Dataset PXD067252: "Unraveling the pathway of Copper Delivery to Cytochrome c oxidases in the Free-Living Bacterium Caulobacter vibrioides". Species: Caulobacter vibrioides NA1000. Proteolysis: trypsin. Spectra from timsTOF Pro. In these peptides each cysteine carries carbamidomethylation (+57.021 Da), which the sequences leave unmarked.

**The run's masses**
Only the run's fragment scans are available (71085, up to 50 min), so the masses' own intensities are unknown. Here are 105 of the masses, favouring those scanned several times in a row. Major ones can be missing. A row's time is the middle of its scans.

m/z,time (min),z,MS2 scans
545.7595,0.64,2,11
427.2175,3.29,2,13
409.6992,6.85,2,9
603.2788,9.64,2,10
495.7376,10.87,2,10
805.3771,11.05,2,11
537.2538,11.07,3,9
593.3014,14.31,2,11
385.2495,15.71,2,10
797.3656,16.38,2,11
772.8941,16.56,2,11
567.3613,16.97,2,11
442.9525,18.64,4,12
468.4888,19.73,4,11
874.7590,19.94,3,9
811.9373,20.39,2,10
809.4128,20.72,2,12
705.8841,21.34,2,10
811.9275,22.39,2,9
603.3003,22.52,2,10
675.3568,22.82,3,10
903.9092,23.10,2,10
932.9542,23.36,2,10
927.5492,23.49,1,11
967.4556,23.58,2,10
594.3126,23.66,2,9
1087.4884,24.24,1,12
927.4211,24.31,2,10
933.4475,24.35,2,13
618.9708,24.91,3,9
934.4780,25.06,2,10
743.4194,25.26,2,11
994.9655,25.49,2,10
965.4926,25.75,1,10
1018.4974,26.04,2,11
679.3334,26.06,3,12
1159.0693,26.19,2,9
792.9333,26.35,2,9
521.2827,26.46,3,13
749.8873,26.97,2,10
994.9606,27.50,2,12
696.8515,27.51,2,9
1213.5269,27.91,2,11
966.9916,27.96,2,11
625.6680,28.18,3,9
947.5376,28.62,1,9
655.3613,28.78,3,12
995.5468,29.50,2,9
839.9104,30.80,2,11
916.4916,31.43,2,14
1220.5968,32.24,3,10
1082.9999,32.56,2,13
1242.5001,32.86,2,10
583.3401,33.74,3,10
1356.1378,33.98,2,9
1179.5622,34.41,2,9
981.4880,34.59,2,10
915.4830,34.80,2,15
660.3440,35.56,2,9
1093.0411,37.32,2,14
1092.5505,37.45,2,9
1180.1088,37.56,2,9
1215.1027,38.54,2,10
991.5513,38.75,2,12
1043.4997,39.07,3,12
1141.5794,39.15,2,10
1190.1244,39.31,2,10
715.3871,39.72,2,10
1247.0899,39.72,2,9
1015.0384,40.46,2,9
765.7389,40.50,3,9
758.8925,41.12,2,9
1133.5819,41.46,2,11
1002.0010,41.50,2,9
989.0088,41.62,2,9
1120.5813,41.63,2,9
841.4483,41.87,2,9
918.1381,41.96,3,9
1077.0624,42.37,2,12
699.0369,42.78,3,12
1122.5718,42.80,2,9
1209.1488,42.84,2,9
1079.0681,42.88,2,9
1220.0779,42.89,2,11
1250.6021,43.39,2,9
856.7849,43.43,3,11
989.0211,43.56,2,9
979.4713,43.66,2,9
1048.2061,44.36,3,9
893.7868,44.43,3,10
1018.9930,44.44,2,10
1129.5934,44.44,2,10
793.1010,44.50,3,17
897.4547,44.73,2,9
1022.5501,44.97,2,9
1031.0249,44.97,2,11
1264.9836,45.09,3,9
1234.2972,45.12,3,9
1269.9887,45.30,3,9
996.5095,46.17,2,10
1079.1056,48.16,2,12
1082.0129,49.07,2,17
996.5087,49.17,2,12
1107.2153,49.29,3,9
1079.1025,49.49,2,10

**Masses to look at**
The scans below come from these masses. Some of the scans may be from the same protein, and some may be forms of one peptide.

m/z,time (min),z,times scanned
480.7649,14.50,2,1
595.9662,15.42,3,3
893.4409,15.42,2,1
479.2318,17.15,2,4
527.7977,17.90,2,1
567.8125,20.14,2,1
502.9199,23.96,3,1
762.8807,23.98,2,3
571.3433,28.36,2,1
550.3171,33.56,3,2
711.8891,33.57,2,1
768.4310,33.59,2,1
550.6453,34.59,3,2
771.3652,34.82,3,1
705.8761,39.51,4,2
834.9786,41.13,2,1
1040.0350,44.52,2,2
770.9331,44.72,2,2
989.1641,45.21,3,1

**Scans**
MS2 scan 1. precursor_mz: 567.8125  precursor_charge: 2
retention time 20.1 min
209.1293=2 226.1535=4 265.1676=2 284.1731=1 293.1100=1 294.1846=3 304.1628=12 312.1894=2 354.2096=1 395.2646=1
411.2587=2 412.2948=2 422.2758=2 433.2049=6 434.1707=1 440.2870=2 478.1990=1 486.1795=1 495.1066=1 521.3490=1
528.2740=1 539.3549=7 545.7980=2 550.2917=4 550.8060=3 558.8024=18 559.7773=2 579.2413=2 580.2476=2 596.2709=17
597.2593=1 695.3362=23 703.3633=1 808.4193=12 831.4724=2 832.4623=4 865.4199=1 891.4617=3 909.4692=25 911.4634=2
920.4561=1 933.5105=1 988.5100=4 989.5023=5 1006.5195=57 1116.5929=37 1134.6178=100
Possible sequences:
1. KPTLVYEER (almost certain, 99%)
Source protein: Outer membrane protein assembly factor BamD (bamD, Q9A6U9)
Fragment ions: 209.13 b2-NH3 | 226.15 b2 | 304.16 y2 | 312.19 int. PTL | 411.26 int. PTLV | 412.29 a4 | 422.28 b4-H2O | 433.20 y3 | 440.29 b4 | 521.35 b5-H2O | 539.35 b5 | 558.80 precursor-H2O++ | 579.24 y4-NH3 | 596.27 y4 | 695.34 y5 | 703.36 int. PTLVYE | 808.42 y6 | 891.46 y7-H2O | 909.47 y7 | 988.51 y8-H2O | 989.50 y8-NH3 | 1006.52 y8 | 1134.62 precursor

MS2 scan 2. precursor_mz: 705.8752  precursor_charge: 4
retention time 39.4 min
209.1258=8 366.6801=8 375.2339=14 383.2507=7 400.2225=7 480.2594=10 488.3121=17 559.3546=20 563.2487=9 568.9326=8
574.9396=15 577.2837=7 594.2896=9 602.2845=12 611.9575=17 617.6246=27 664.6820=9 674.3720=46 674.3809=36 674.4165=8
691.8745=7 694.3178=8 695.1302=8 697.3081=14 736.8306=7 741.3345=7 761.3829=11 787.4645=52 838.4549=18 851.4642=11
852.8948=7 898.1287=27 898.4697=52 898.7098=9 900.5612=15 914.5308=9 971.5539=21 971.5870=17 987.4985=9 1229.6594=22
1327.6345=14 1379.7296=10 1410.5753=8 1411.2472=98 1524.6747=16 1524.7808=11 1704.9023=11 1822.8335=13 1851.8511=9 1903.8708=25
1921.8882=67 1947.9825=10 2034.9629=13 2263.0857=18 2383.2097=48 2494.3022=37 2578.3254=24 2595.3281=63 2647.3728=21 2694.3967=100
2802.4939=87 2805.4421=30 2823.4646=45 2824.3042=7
Possible sequences:
1. KPTLVYEERPVELLYSTGADRLDR (highly likely, 90%)
Source protein: Outer membrane protein assembly factor BamD (bamD, Q9A6U9)
Fragment ions: 209.13 b2-NH3 | 577.28 y10++ | 761.38 y19+++ | 898.13 y23+++ | 898.47 y23+++ 13C | 1379.73 y12 | 1704.90 y15 | 2494.30 y21 | 2578.33 y22-NH3 | 2595.33 y22
Probably co-isolated: VSGHVVNAGDGQHEHPTQALLDALSIR, charge 4, m/z 706.11; its peaks: 375.23 y3 | 480.26 b5 | 559.35 y5 | 674.38 y6 | 787.46 y7 | 971.59 y9 | 1921.89 b19 | 2034.96 b20 | 2263.09 b22

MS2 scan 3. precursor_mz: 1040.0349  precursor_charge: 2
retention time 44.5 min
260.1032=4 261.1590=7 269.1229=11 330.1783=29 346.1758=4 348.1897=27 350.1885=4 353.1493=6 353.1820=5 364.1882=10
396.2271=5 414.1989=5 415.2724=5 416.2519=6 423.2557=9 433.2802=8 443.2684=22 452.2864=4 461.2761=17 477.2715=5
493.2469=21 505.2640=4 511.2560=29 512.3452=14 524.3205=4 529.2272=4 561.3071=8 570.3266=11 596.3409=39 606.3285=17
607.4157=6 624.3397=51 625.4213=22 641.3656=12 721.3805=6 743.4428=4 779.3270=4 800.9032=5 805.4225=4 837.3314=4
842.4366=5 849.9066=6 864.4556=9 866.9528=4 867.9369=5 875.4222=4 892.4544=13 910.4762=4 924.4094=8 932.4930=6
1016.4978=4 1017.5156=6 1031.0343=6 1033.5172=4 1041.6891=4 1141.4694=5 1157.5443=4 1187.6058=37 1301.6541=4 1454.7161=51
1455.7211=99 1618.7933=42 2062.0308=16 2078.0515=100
Possible sequences:
1. FISLYPGNPSAQYAFYLK (almost certain, 99%)
Source protein: Outer membrane protein assembly factor BamD (bamD, Q9A6U9)
Fragment ions: 261.16 b2 | 269.12 int. PGN | 330.18 b3-H2O | 346.18 int. SLY-H2O | 348.19 b3 | 364.19 int. SLY | 423.26 y3 | 433.28 a4 | 443.27 b4-H2O | 461.28 b4 | 477.27 int. ISLY | 570.33 y4 | 596.34 a5 | 606.33 b5-H2O | 624.34 b5 | 641.37 y5 | 721.38 b6 | 800.90 y14-H2O++ | 864.46 a8 | 875.42 b8-NH3 | 892.45 b8 | 932.49 y7 | 1031.03 precursor-H2O++ | 1187.61 y10 | 1301.65 y11 | 1455.72 y13 | 1618.79 y14

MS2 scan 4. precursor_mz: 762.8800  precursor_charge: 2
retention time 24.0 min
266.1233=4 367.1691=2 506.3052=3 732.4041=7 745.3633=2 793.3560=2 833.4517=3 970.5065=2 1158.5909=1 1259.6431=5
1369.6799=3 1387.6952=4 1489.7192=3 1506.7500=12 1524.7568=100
Possible sequences:
1. HQTTSHTPEALFR (almost certain, 99%)
Source protein: Outer membrane protein assembly factor BamD (bamD, Q9A6U9)
Fragment ions: 266.12 b2 | 367.17 b3 | 506.31 y4 | 732.40 y6 | 793.36 b7 | 833.45 y7 | 970.51 y8 | 1158.59 y10 | 1259.64 y11 | 1369.68 y12-H2O | 1387.70 y12 | 1524.76 precursor

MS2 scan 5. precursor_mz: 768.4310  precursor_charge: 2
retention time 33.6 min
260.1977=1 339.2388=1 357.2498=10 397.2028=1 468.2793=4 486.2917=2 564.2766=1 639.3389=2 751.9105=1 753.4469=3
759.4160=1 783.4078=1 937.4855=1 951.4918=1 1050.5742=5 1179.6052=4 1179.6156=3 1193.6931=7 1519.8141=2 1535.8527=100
Possible sequences:
1. LNDNGLRPAVEPLK (highly likely, 90%)
Source protein: Outer membrane protein assembly factor BamD (bamD, Q9A6U9)
Fragment ions: 260.20 y2 | 339.24 y3-H2O | 357.25 y3 | 468.28 y4-H2O | 486.29 y4 | 753.45 y7 | 759.42 precursor-H2O++ | 783.41 b7 | 951.49 b9 | 1050.57 b10 | 1179.62 b11 | 1193.69 y11 | 1535.85 precursor

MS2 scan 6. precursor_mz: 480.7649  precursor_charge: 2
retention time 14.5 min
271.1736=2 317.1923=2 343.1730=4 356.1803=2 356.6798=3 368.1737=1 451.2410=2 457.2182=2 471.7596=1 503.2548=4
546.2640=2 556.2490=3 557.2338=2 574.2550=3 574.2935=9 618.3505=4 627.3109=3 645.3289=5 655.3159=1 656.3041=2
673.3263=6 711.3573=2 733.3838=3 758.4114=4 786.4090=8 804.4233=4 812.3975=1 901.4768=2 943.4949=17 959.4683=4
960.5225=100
Possible sequences:
1. RADGSSVLR (almost certain, 99%)
Source protein: histidine kinase (cenK, A0A0H3C509)
Fragment ions: 271.17 y2-NH3 | 343.17 b3 | 471.76 precursor-H2O++ | 546.26 a6 | 556.25 b6-H2O | 557.23 b6-NH3 | 574.26 b6 | 618.35 y6 | 645.33 a7 | 655.32 b7-H2O | 656.30 b7-NH3 | 673.33 b7 | 733.38 y7 | 758.41 a8 | 786.41 b8 | 804.42 y8 | 960.52 precursor

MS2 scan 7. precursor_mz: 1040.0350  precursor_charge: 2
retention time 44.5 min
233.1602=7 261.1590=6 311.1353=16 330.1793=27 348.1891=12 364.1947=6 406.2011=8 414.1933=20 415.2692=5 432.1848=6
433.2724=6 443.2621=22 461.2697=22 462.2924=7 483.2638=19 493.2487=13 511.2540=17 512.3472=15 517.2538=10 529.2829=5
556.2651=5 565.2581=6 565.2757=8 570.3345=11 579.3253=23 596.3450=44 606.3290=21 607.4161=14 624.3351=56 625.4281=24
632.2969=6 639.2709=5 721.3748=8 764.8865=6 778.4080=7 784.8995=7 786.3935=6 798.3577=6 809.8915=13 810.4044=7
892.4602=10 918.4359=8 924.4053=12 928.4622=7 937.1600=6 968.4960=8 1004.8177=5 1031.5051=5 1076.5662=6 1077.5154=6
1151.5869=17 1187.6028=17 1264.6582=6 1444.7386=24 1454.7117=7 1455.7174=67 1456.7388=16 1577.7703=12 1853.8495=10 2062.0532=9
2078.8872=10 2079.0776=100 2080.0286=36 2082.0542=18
Same precursor as scan 3 and at about the same time. Recurring here: scan 3's b2, b3, b4, b5, b8, y10 and y13.
Possible sequences:
1. FISLYPGNPSAQYAFYLK (highly likely, 90%)
Source protein: Outer membrane protein assembly factor BamD (bamD, Q9A6U9)
Fragment ions: 233.16 a2 | 261.16 b2 | 330.18 b3-H2O | 348.19 b3 | 432.18 int. YPGN | 443.26 b4-H2O | 461.27 b4 | 596.35 a5 | 606.33 b5-H2O | 624.34 b5 | 778.41 b7 | 809.89 y14++ | 892.46 b8 | 1031.51 precursor-NH3++ | 1187.60 y10 | 1455.72 y13

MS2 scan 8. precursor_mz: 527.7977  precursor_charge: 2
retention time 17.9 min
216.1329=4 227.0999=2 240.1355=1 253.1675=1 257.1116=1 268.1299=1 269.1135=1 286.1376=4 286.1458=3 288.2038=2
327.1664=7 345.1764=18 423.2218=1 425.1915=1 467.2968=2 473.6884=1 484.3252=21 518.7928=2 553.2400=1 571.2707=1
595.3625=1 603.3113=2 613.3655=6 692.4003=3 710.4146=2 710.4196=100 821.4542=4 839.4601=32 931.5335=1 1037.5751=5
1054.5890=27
Possible sequences:
1. SKEPEPVIR (almost certain, 99%)
Source protein: histidine kinase (cenK, A0A0H3C509)
Fragment ions: 216.13 b2 | 227.10 int. EP | 286.14 b5++ | 288.20 y2 | 327.17 b3-H2O | 345.18 b3 | 423.22 int. PEPV | 467.30 y4-NH3 | 484.33 y4 | 518.79 precursor-H2O++ | 571.27 b5 | 595.36 y5-H2O | 613.37 y5 | 692.40 y6-H2O | 710.42 y6 | 821.45 y7-H2O | 839.46 y7 | 1054.59 precursor

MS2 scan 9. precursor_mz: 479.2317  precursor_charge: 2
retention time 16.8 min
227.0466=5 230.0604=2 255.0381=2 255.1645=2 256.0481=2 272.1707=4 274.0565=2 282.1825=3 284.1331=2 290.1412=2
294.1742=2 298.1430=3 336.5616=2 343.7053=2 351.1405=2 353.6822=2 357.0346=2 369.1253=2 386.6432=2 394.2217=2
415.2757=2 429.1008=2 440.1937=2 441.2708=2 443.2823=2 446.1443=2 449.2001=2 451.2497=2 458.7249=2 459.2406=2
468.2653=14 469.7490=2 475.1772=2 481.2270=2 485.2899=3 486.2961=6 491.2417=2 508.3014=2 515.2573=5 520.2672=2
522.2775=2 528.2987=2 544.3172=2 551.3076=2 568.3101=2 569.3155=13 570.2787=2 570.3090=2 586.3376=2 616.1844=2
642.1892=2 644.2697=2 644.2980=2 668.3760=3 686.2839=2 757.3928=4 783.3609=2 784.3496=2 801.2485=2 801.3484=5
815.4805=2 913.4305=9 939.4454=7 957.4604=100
Possible sequences:
1. EAIEDPQR (less likely, 35%)
2. EAIEGAPDR (less likely, 15%)
More than one sequence is compatible with the scan.
Source protein: Dihydrolipoyllysine-residue succinyltransferase component of 2-oxoglutarate dehydrogenase complex (sucB, A0A0H3C529), if the peptide is right
Fragment ions for the leading candidate: 515.26 y4 | 644.30 y5 | 757.39 y6 | 783.36 b7 | 957.46 precursor

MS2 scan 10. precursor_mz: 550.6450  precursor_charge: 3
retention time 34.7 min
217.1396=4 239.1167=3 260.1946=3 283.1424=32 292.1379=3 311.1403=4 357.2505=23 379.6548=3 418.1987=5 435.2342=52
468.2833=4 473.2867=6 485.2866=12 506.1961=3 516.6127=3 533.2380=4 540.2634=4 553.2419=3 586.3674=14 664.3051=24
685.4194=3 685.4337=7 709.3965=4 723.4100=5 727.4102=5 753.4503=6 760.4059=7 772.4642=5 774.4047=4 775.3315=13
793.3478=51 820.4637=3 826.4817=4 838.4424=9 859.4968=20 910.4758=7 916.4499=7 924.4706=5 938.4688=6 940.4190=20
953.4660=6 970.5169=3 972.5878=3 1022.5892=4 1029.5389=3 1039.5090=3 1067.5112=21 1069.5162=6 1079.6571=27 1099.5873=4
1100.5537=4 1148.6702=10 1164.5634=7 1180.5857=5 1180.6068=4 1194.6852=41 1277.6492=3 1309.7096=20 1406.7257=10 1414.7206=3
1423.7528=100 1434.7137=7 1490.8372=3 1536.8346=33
Relative to scan 5, the neutral mass is about 114.07 Da heavier. Shared peaks include scan 5's y2, y3 and y7.
Possible sequences:
1. LLNDN(+0.98)GLRPAVEPLK (almost certain, 99%)
Source protein: Outer membrane protein assembly factor BamD (bamD, Q9A6U9)
Fragment ions: 260.19 y2 | 357.25 y3 | 468.28 y4-H2O | 753.45 y7 | 760.41 y14-NH3++ | 1079.66 y10 | 1194.69 y11 | 1309.71 y12 | 1406.73 y13-NH3 | 1423.75 y13 | 1536.83 y14

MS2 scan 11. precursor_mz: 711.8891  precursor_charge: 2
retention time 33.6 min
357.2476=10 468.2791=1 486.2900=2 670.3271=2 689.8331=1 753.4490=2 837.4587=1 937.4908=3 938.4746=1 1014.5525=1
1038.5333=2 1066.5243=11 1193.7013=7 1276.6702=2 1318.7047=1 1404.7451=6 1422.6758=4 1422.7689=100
Compared with scan 5, this peptide measures about 113.08 Da lighter. The peaks in common include that scan's y3, y4, y7 and y11. Moved by the same mass: scan 5's b7 to 670.33 (b6 here), b10 to 937.49 (b9 here), b11 to 1066.52 (b10 here).
Possible sequences:
1. NDNGLRPAVEPLK (highly likely, 90%)
Source protein: Outer membrane protein assembly factor BamD (bamD, Q9A6U9)
Fragment ions: 357.25 y3 | 468.28 y4-H2O | 486.29 y4 | 670.33 b6 | 753.45 y7 | 937.49 b9 | 1038.53 a10 | 1066.52 b10 | 1193.70 y11 | 1276.67 b12 | 1422.77 precursor

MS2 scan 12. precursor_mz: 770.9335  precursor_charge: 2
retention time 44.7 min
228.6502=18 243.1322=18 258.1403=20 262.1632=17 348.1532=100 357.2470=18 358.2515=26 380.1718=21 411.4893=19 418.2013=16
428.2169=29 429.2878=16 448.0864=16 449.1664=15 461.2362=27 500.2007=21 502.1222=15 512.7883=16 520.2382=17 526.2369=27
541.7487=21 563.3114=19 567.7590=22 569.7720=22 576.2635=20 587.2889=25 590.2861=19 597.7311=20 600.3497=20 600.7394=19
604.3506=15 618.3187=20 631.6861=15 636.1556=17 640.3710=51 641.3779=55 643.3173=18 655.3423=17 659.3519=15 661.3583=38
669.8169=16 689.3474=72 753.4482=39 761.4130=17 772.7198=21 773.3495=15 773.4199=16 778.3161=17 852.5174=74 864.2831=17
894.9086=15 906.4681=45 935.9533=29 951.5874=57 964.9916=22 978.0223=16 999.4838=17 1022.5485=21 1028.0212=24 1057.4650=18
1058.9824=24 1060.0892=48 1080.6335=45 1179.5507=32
Possible sequences:
1. AEFIEVVLPDAPLK (almost certain, 99%)
Source protein: histidine kinase (cenK, A0A0H3C509)
Fragment ions: 348.15 b3 | 357.25 y3 | 461.24 b4 | 590.29 b5 | 640.37 y6 | 661.36 a6 | 689.35 b6 | 753.45 y7 | 852.52 y8 | 951.59 y9 | 1080.63 y10

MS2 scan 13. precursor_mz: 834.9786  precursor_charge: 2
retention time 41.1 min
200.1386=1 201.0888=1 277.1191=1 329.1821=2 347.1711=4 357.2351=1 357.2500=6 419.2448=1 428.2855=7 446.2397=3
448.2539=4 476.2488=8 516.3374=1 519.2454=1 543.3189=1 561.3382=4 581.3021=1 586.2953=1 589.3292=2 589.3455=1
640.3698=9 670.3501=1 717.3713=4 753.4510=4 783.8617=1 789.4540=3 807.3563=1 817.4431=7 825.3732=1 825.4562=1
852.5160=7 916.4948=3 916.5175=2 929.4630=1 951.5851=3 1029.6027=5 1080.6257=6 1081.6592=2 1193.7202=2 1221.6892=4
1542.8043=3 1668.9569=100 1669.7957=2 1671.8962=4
Relative to scan 12, this peptide measures about 128.09 Da heavier. The peaks in common include scan 12's y3, y6, y7, y8, y9 and y10. Shifted by that mass: scan 12's b3 to 476.25 (b4 here), b4 to 589.33 (b5 here), b6 to 817.44 (b7 here).
Possible sequences:
1. KAEFIEVVLPDAPLK (almost certain, 99%)
Source protein: histidine kinase (cenK, A0A0H3C509)
Fragment ions: 200.14 b2 | 329.18 b3 | 357.25 y3 | 428.29 y4 | 448.25 a4 | 476.25 b4 | 519.25 int. EFIE | 543.32 y5 | 561.34 a5 | 589.33 b5 | 640.37 y6 | 753.45 y7 | 789.45 a7 | 817.44 b7 | 852.52 y8 | 916.52 b8 | 951.59 y9 | 1029.60 b9 | 1080.63 y10 | 1193.72 y11 | 1668.96 precursor

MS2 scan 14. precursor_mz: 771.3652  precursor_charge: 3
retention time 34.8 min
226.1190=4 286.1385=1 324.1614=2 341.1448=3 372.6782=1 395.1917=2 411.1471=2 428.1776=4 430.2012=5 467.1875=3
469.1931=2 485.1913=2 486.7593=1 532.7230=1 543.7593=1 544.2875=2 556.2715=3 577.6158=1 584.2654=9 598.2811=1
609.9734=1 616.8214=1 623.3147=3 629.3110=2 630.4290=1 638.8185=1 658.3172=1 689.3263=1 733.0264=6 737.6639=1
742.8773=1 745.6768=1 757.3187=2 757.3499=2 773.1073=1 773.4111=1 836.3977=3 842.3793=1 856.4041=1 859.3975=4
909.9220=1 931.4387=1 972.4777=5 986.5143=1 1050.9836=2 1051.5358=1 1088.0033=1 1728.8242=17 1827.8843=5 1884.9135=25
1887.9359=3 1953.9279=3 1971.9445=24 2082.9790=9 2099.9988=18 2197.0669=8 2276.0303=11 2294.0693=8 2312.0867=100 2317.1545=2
Possible sequences:
1. DPQSGVGGMNHFLLPDSGDGRR (almost certain, 99%)
Source protein: Probable chemoreceptor glutamine deamidase CheD (cheD, B8GZ98)
Fragment ions: 226.12 int. PQ | 324.16 y6++ | 341.14 b3 | 372.68 y7-H2O++ | 411.15 b4-NH3 | 428.18 b4 | 430.20 y8++ | 467.19 b5-H2O | 485.19 b5 | 556.27 a6 | 584.27 b6 | 616.82 y11++ | 629.31 y6-H2O | 733.03 y21+++ | 836.40 y15++ | 842.38 y8-NH3 | 856.40 y16-NH3++ | 859.40 y8 | 972.48 y9 | 1728.82 y16 | 1827.88 y17 | 1884.91 y18 | 1953.93 y19-H2O | 1971.94 y19 | 2082.98 y20-NH3 | 2100.00 y20 | 2197.07 y21 | 2312.09 precursor

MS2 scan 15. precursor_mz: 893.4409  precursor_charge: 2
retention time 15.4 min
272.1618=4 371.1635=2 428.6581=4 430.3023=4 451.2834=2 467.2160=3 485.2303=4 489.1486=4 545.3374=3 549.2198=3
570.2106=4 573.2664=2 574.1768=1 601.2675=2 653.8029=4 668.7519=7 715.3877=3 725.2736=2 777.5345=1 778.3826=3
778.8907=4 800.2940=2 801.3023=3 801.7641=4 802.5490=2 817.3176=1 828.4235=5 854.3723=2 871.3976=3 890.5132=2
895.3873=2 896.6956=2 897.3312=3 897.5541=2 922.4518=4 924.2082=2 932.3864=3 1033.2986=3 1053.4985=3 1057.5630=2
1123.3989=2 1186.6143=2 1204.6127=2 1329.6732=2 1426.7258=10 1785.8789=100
Possible sequences:
1. MVEPGSPSEDKTQKPR (highly likely, 90%)
Source protein: histidine kinase (cenK, A0A0H3C509)
Fragment ions: 573.27 a6 | 601.27 b6 | 778.38 y14++ | 778.89 y14++ 13C | 1329.67 y12 | 1426.73 y13 | 1785.88 precursor

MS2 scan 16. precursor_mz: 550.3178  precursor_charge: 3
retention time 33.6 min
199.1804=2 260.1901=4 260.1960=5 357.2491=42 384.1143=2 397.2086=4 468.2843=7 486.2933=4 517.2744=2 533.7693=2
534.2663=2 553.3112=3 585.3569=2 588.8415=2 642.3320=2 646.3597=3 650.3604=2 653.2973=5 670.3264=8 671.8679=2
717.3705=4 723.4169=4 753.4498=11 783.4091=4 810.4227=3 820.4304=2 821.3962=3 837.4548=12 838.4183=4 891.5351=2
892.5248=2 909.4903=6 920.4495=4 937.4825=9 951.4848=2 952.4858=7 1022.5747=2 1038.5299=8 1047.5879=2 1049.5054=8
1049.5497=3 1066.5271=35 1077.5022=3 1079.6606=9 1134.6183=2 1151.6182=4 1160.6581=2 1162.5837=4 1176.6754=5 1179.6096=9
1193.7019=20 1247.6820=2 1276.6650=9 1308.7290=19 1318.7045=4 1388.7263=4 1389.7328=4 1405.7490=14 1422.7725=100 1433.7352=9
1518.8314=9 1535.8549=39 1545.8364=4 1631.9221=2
Relative to scan 10, the neutral mass is about 0.98 Da lighter. Shared peaks include scan 10's y2, y3, y7 and y10. Moved by the same mass: scan 10's y11 to 1193.70, y12 to 1308.73, y13 to 1422.77, y14 to 1535.85.
Possible sequences:
1. LLNDNGLRPAVEPLK (almost certain, 99%)
Source protein: Outer membrane protein assembly factor BamD (bamD, Q9A6U9)
Fragment ions: 199.18 a2 | 260.20 y2 | 357.25 y3 | 397.21 int. PAVE | 468.28 y4-H2O | 486.29 y4 | 585.36 y5 | 588.84 y11-NH3++ | 646.36 y12-NH3++ | 753.45 y7 | 891.54 y8-H2O | 892.52 y8-NH3 | 1079.66 y10 | 1176.68 y11-NH3 | 1193.70 y11 | 1308.73 y12 | 1405.75 y13-NH3 | 1422.77 y13 | 1518.83 y14-NH3 | 1535.85 y14

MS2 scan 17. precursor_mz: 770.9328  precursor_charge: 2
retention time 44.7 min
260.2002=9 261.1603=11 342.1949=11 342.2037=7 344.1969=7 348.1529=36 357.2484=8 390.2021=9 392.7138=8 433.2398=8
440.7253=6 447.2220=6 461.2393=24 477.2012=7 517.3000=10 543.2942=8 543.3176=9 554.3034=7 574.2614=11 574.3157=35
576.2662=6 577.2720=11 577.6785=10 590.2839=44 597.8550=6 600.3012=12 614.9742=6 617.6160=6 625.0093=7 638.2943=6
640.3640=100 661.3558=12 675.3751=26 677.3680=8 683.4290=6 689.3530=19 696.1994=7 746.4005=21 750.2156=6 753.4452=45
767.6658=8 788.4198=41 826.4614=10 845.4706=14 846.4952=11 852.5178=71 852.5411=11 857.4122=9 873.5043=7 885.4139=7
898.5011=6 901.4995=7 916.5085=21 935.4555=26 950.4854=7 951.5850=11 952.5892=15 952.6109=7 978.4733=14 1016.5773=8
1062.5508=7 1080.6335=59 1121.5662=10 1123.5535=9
The same precursor as scan 12 and at about the same time. Recurring here: that scan's b5, b6, y3, y6, y7, y8, y9 and y10.
Possible sequences:
1. AEFIEVVLPDAPLK (almost certain, 99%)
Source protein: histidine kinase (cenK, A0A0H3C509)
Fragment ions: 260.20 y2 | 261.16 int. FI | 342.20 int. IEV | 348.15 b3 | 357.25 y3 | 390.20 int. EFI | 461.24 b4 | 543.32 y5 | 590.28 b5 | 640.36 y6 | 661.36 a6 | 689.35 b6 | 753.45 y7 | 788.42 b7 | 852.52 y8 | 873.50 a8 | 901.50 b8 | 951.59 y9 | 1080.63 y10

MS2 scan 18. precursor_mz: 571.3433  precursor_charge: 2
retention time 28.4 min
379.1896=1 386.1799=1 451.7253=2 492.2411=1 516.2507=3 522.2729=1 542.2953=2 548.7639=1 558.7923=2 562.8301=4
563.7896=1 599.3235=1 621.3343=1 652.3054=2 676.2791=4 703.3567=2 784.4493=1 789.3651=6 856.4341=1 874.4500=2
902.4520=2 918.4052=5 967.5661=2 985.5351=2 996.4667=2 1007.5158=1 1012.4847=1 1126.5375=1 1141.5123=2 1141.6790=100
Possible sequences:
1. RGGTGLGLAIAR (highly likely, 90%)
Source protein: histidine kinase (cenK, A0A0H3C509)
Fragment ions: 542.30 b6 | 562.83 precursor-NH3++ | 599.32 b7 | 967.57 b11 | 1141.68 precursor

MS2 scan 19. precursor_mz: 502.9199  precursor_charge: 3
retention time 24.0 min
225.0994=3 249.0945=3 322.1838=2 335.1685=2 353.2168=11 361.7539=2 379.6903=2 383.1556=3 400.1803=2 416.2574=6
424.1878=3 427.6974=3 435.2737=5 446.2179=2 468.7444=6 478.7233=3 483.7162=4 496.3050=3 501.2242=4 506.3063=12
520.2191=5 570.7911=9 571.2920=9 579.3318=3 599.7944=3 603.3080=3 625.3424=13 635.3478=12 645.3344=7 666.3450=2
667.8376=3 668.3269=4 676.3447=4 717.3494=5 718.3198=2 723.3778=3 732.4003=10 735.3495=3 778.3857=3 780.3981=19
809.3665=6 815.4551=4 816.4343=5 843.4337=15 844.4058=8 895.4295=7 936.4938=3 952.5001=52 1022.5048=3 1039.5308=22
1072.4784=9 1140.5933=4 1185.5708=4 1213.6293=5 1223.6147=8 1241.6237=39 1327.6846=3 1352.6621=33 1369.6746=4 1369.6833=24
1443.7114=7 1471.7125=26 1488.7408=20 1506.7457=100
Possible sequences:
1. HQTTSHT(-18.01)PEALFR (about even, 45%)
2. HQTTS(-18.01)HTPEALFR (about even, 40%)
These differ only in where the modification sits.
Source protein: Outer membrane protein assembly factor BamD (bamD, Q9A6U9)
Fragment ions for the leading candidate: 225.10 int. SH | 249.09 b2-NH3 | 322.18 y2 | 427.70 b8-H2O++ | 435.27 y3 | 501.22 b9++ | 506.31 y4 | 570.79 y10++ | 571.29 y10++ 13C | 635.35 y5 | 676.34 y12-H2O++ | 732.40 y6 | 952.50 y8 | 1022.50 y9-NH3 | 1039.53 y9 | 1072.48 b10 | 1140.59 y10 | 1185.57 b11 | 1223.61 y11-H2O | 1241.62 y11 | 1352.66 y12-NH3 | 1369.68 y12 | 1506.75 precursor

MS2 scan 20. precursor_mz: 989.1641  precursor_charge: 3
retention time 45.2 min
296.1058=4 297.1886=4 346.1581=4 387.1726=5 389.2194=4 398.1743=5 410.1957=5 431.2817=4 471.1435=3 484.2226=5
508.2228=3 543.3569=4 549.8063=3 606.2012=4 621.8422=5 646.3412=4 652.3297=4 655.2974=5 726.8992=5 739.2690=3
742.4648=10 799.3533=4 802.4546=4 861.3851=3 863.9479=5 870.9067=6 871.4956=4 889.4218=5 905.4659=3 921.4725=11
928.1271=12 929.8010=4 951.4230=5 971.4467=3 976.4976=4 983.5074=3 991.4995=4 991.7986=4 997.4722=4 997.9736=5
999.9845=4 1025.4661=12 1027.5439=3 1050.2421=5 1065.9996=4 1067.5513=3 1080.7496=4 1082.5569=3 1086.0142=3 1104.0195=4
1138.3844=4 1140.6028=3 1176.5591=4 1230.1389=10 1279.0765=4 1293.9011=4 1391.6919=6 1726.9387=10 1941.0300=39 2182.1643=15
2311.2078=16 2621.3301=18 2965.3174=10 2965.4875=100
Possible sequences:
1. AICYFEQIVDVNRDQAATEQALAALR (almost certain, 99%)
Source protein: Outer membrane protein assembly factor BamD (bamD, Q9A6U9)
Fragment ions: 508.22 b4 | 543.36 y5 | 621.84 y12++ | 655.30 b5 | 742.46 y7 | 863.95 y16++ | 871.50 y8 | 921.47 y17++ | 983.51 precursor-NH3+++ | 997.47 b17++ | 997.97 b17++ 13C | 1025.47 b8 | 1027.54 y19++ | 1082.56 y20-H2O++ | 1104.02 b19-NH3++ | 1176.56 b20++ | 1726.94 y16 | 1941.03 y18 | 2182.16 y20 | 2311.21 y21 | 2621.33 y23 | 2965.49 precursor

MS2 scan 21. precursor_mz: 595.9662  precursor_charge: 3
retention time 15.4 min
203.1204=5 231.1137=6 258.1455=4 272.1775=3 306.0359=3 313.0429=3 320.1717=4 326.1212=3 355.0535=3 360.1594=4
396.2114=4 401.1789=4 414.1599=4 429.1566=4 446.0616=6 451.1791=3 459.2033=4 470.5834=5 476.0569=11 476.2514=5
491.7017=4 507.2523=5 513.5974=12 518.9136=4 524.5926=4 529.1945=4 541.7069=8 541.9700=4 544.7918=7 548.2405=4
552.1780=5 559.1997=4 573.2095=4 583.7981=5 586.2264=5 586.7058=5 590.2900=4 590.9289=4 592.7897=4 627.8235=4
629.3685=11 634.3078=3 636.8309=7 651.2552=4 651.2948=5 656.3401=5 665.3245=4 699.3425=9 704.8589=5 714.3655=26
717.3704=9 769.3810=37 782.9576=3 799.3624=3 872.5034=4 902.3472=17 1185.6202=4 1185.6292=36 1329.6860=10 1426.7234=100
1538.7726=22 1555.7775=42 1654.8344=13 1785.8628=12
Possible sequences:
1. MVEPGSPSEDKTQKPR (almost certain, 99%)
Source protein: histidine kinase (cenK, A0A0H3C509)
Fragment ions: 203.12 a2 | 231.11 b2 | 360.16 b3 | 476.25 y13+++ | 544.79 y9++ | 590.29 precursor-NH3+++ | 627.82 y11-H2O++ | 629.37 y5 | 636.83 y11++ | 656.34 y12-H2O++ | 704.86 y13-H2O++ | 769.38 y14-H2O++ | 872.50 y7 | 1185.62 y10 | 1329.69 y12 | 1426.72 y13 | 1538.77 y14-NH3 | 1555.78 y14 | 1654.83 y15

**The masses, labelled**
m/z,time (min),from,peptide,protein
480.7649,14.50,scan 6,RADGSSVLR,cenK
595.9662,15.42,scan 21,MVEPGSPSEDKTQKPR,cenK
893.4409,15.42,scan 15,MVEPGSPSEDKTQKPR,cenK
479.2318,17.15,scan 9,EAIEDPQR (only a guess),"sucB, if the peptide is right"
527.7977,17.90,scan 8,SKEPEPVIR,cenK
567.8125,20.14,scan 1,KPTLVYEER,bamD
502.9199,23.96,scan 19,HQTTSHT(-18.01)PEALFR (site uncertain),bamD
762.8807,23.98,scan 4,HQTTSHTPEALFR,bamD
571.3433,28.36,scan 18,RGGTGLGLAIAR,cenK
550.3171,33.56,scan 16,LLNDNGLRPAVEPLK,bamD
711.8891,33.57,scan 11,NDNGLRPAVEPLK,bamD
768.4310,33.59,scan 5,LNDNGLRPAVEPLK,bamD
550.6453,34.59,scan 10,LLNDN(+0.98)GLRPAVEPLK,bamD
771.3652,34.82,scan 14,DPQSGVGGMNHFLLPDSGDGRR,cheD
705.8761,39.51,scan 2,KPTLVYEERPVELLYSTGADRLDR,bamD
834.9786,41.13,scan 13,KAEFIEVVLPDAPLK,cenK
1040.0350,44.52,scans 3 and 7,FISLYPGNPSAQYAFYLK,bamD
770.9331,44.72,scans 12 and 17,AEFIEVVLPDAPLK,cenK
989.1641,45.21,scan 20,AICYFEQIVDVNRDQAATEQALAALR,bamD

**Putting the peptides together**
- Scans 1, 2, 3, 4, 5, 7, 10, 11, 16, 19 and 20: 8 peptides of Outer membrane protein assembly factor BamD (bamD, Q9A6U9). These scans cover residues 31-54, 104-147, 204-216 and 253-267 of its 305 residues.
- Scans 6, 8, 12, 13, 15, 17, 18 and 21: 6 peptides of histidine kinase (cenK, A0A0H3C509). These scans cover residues 1-16, 156-170, 324-332, 406-414 and 440-451 of its 501 residues.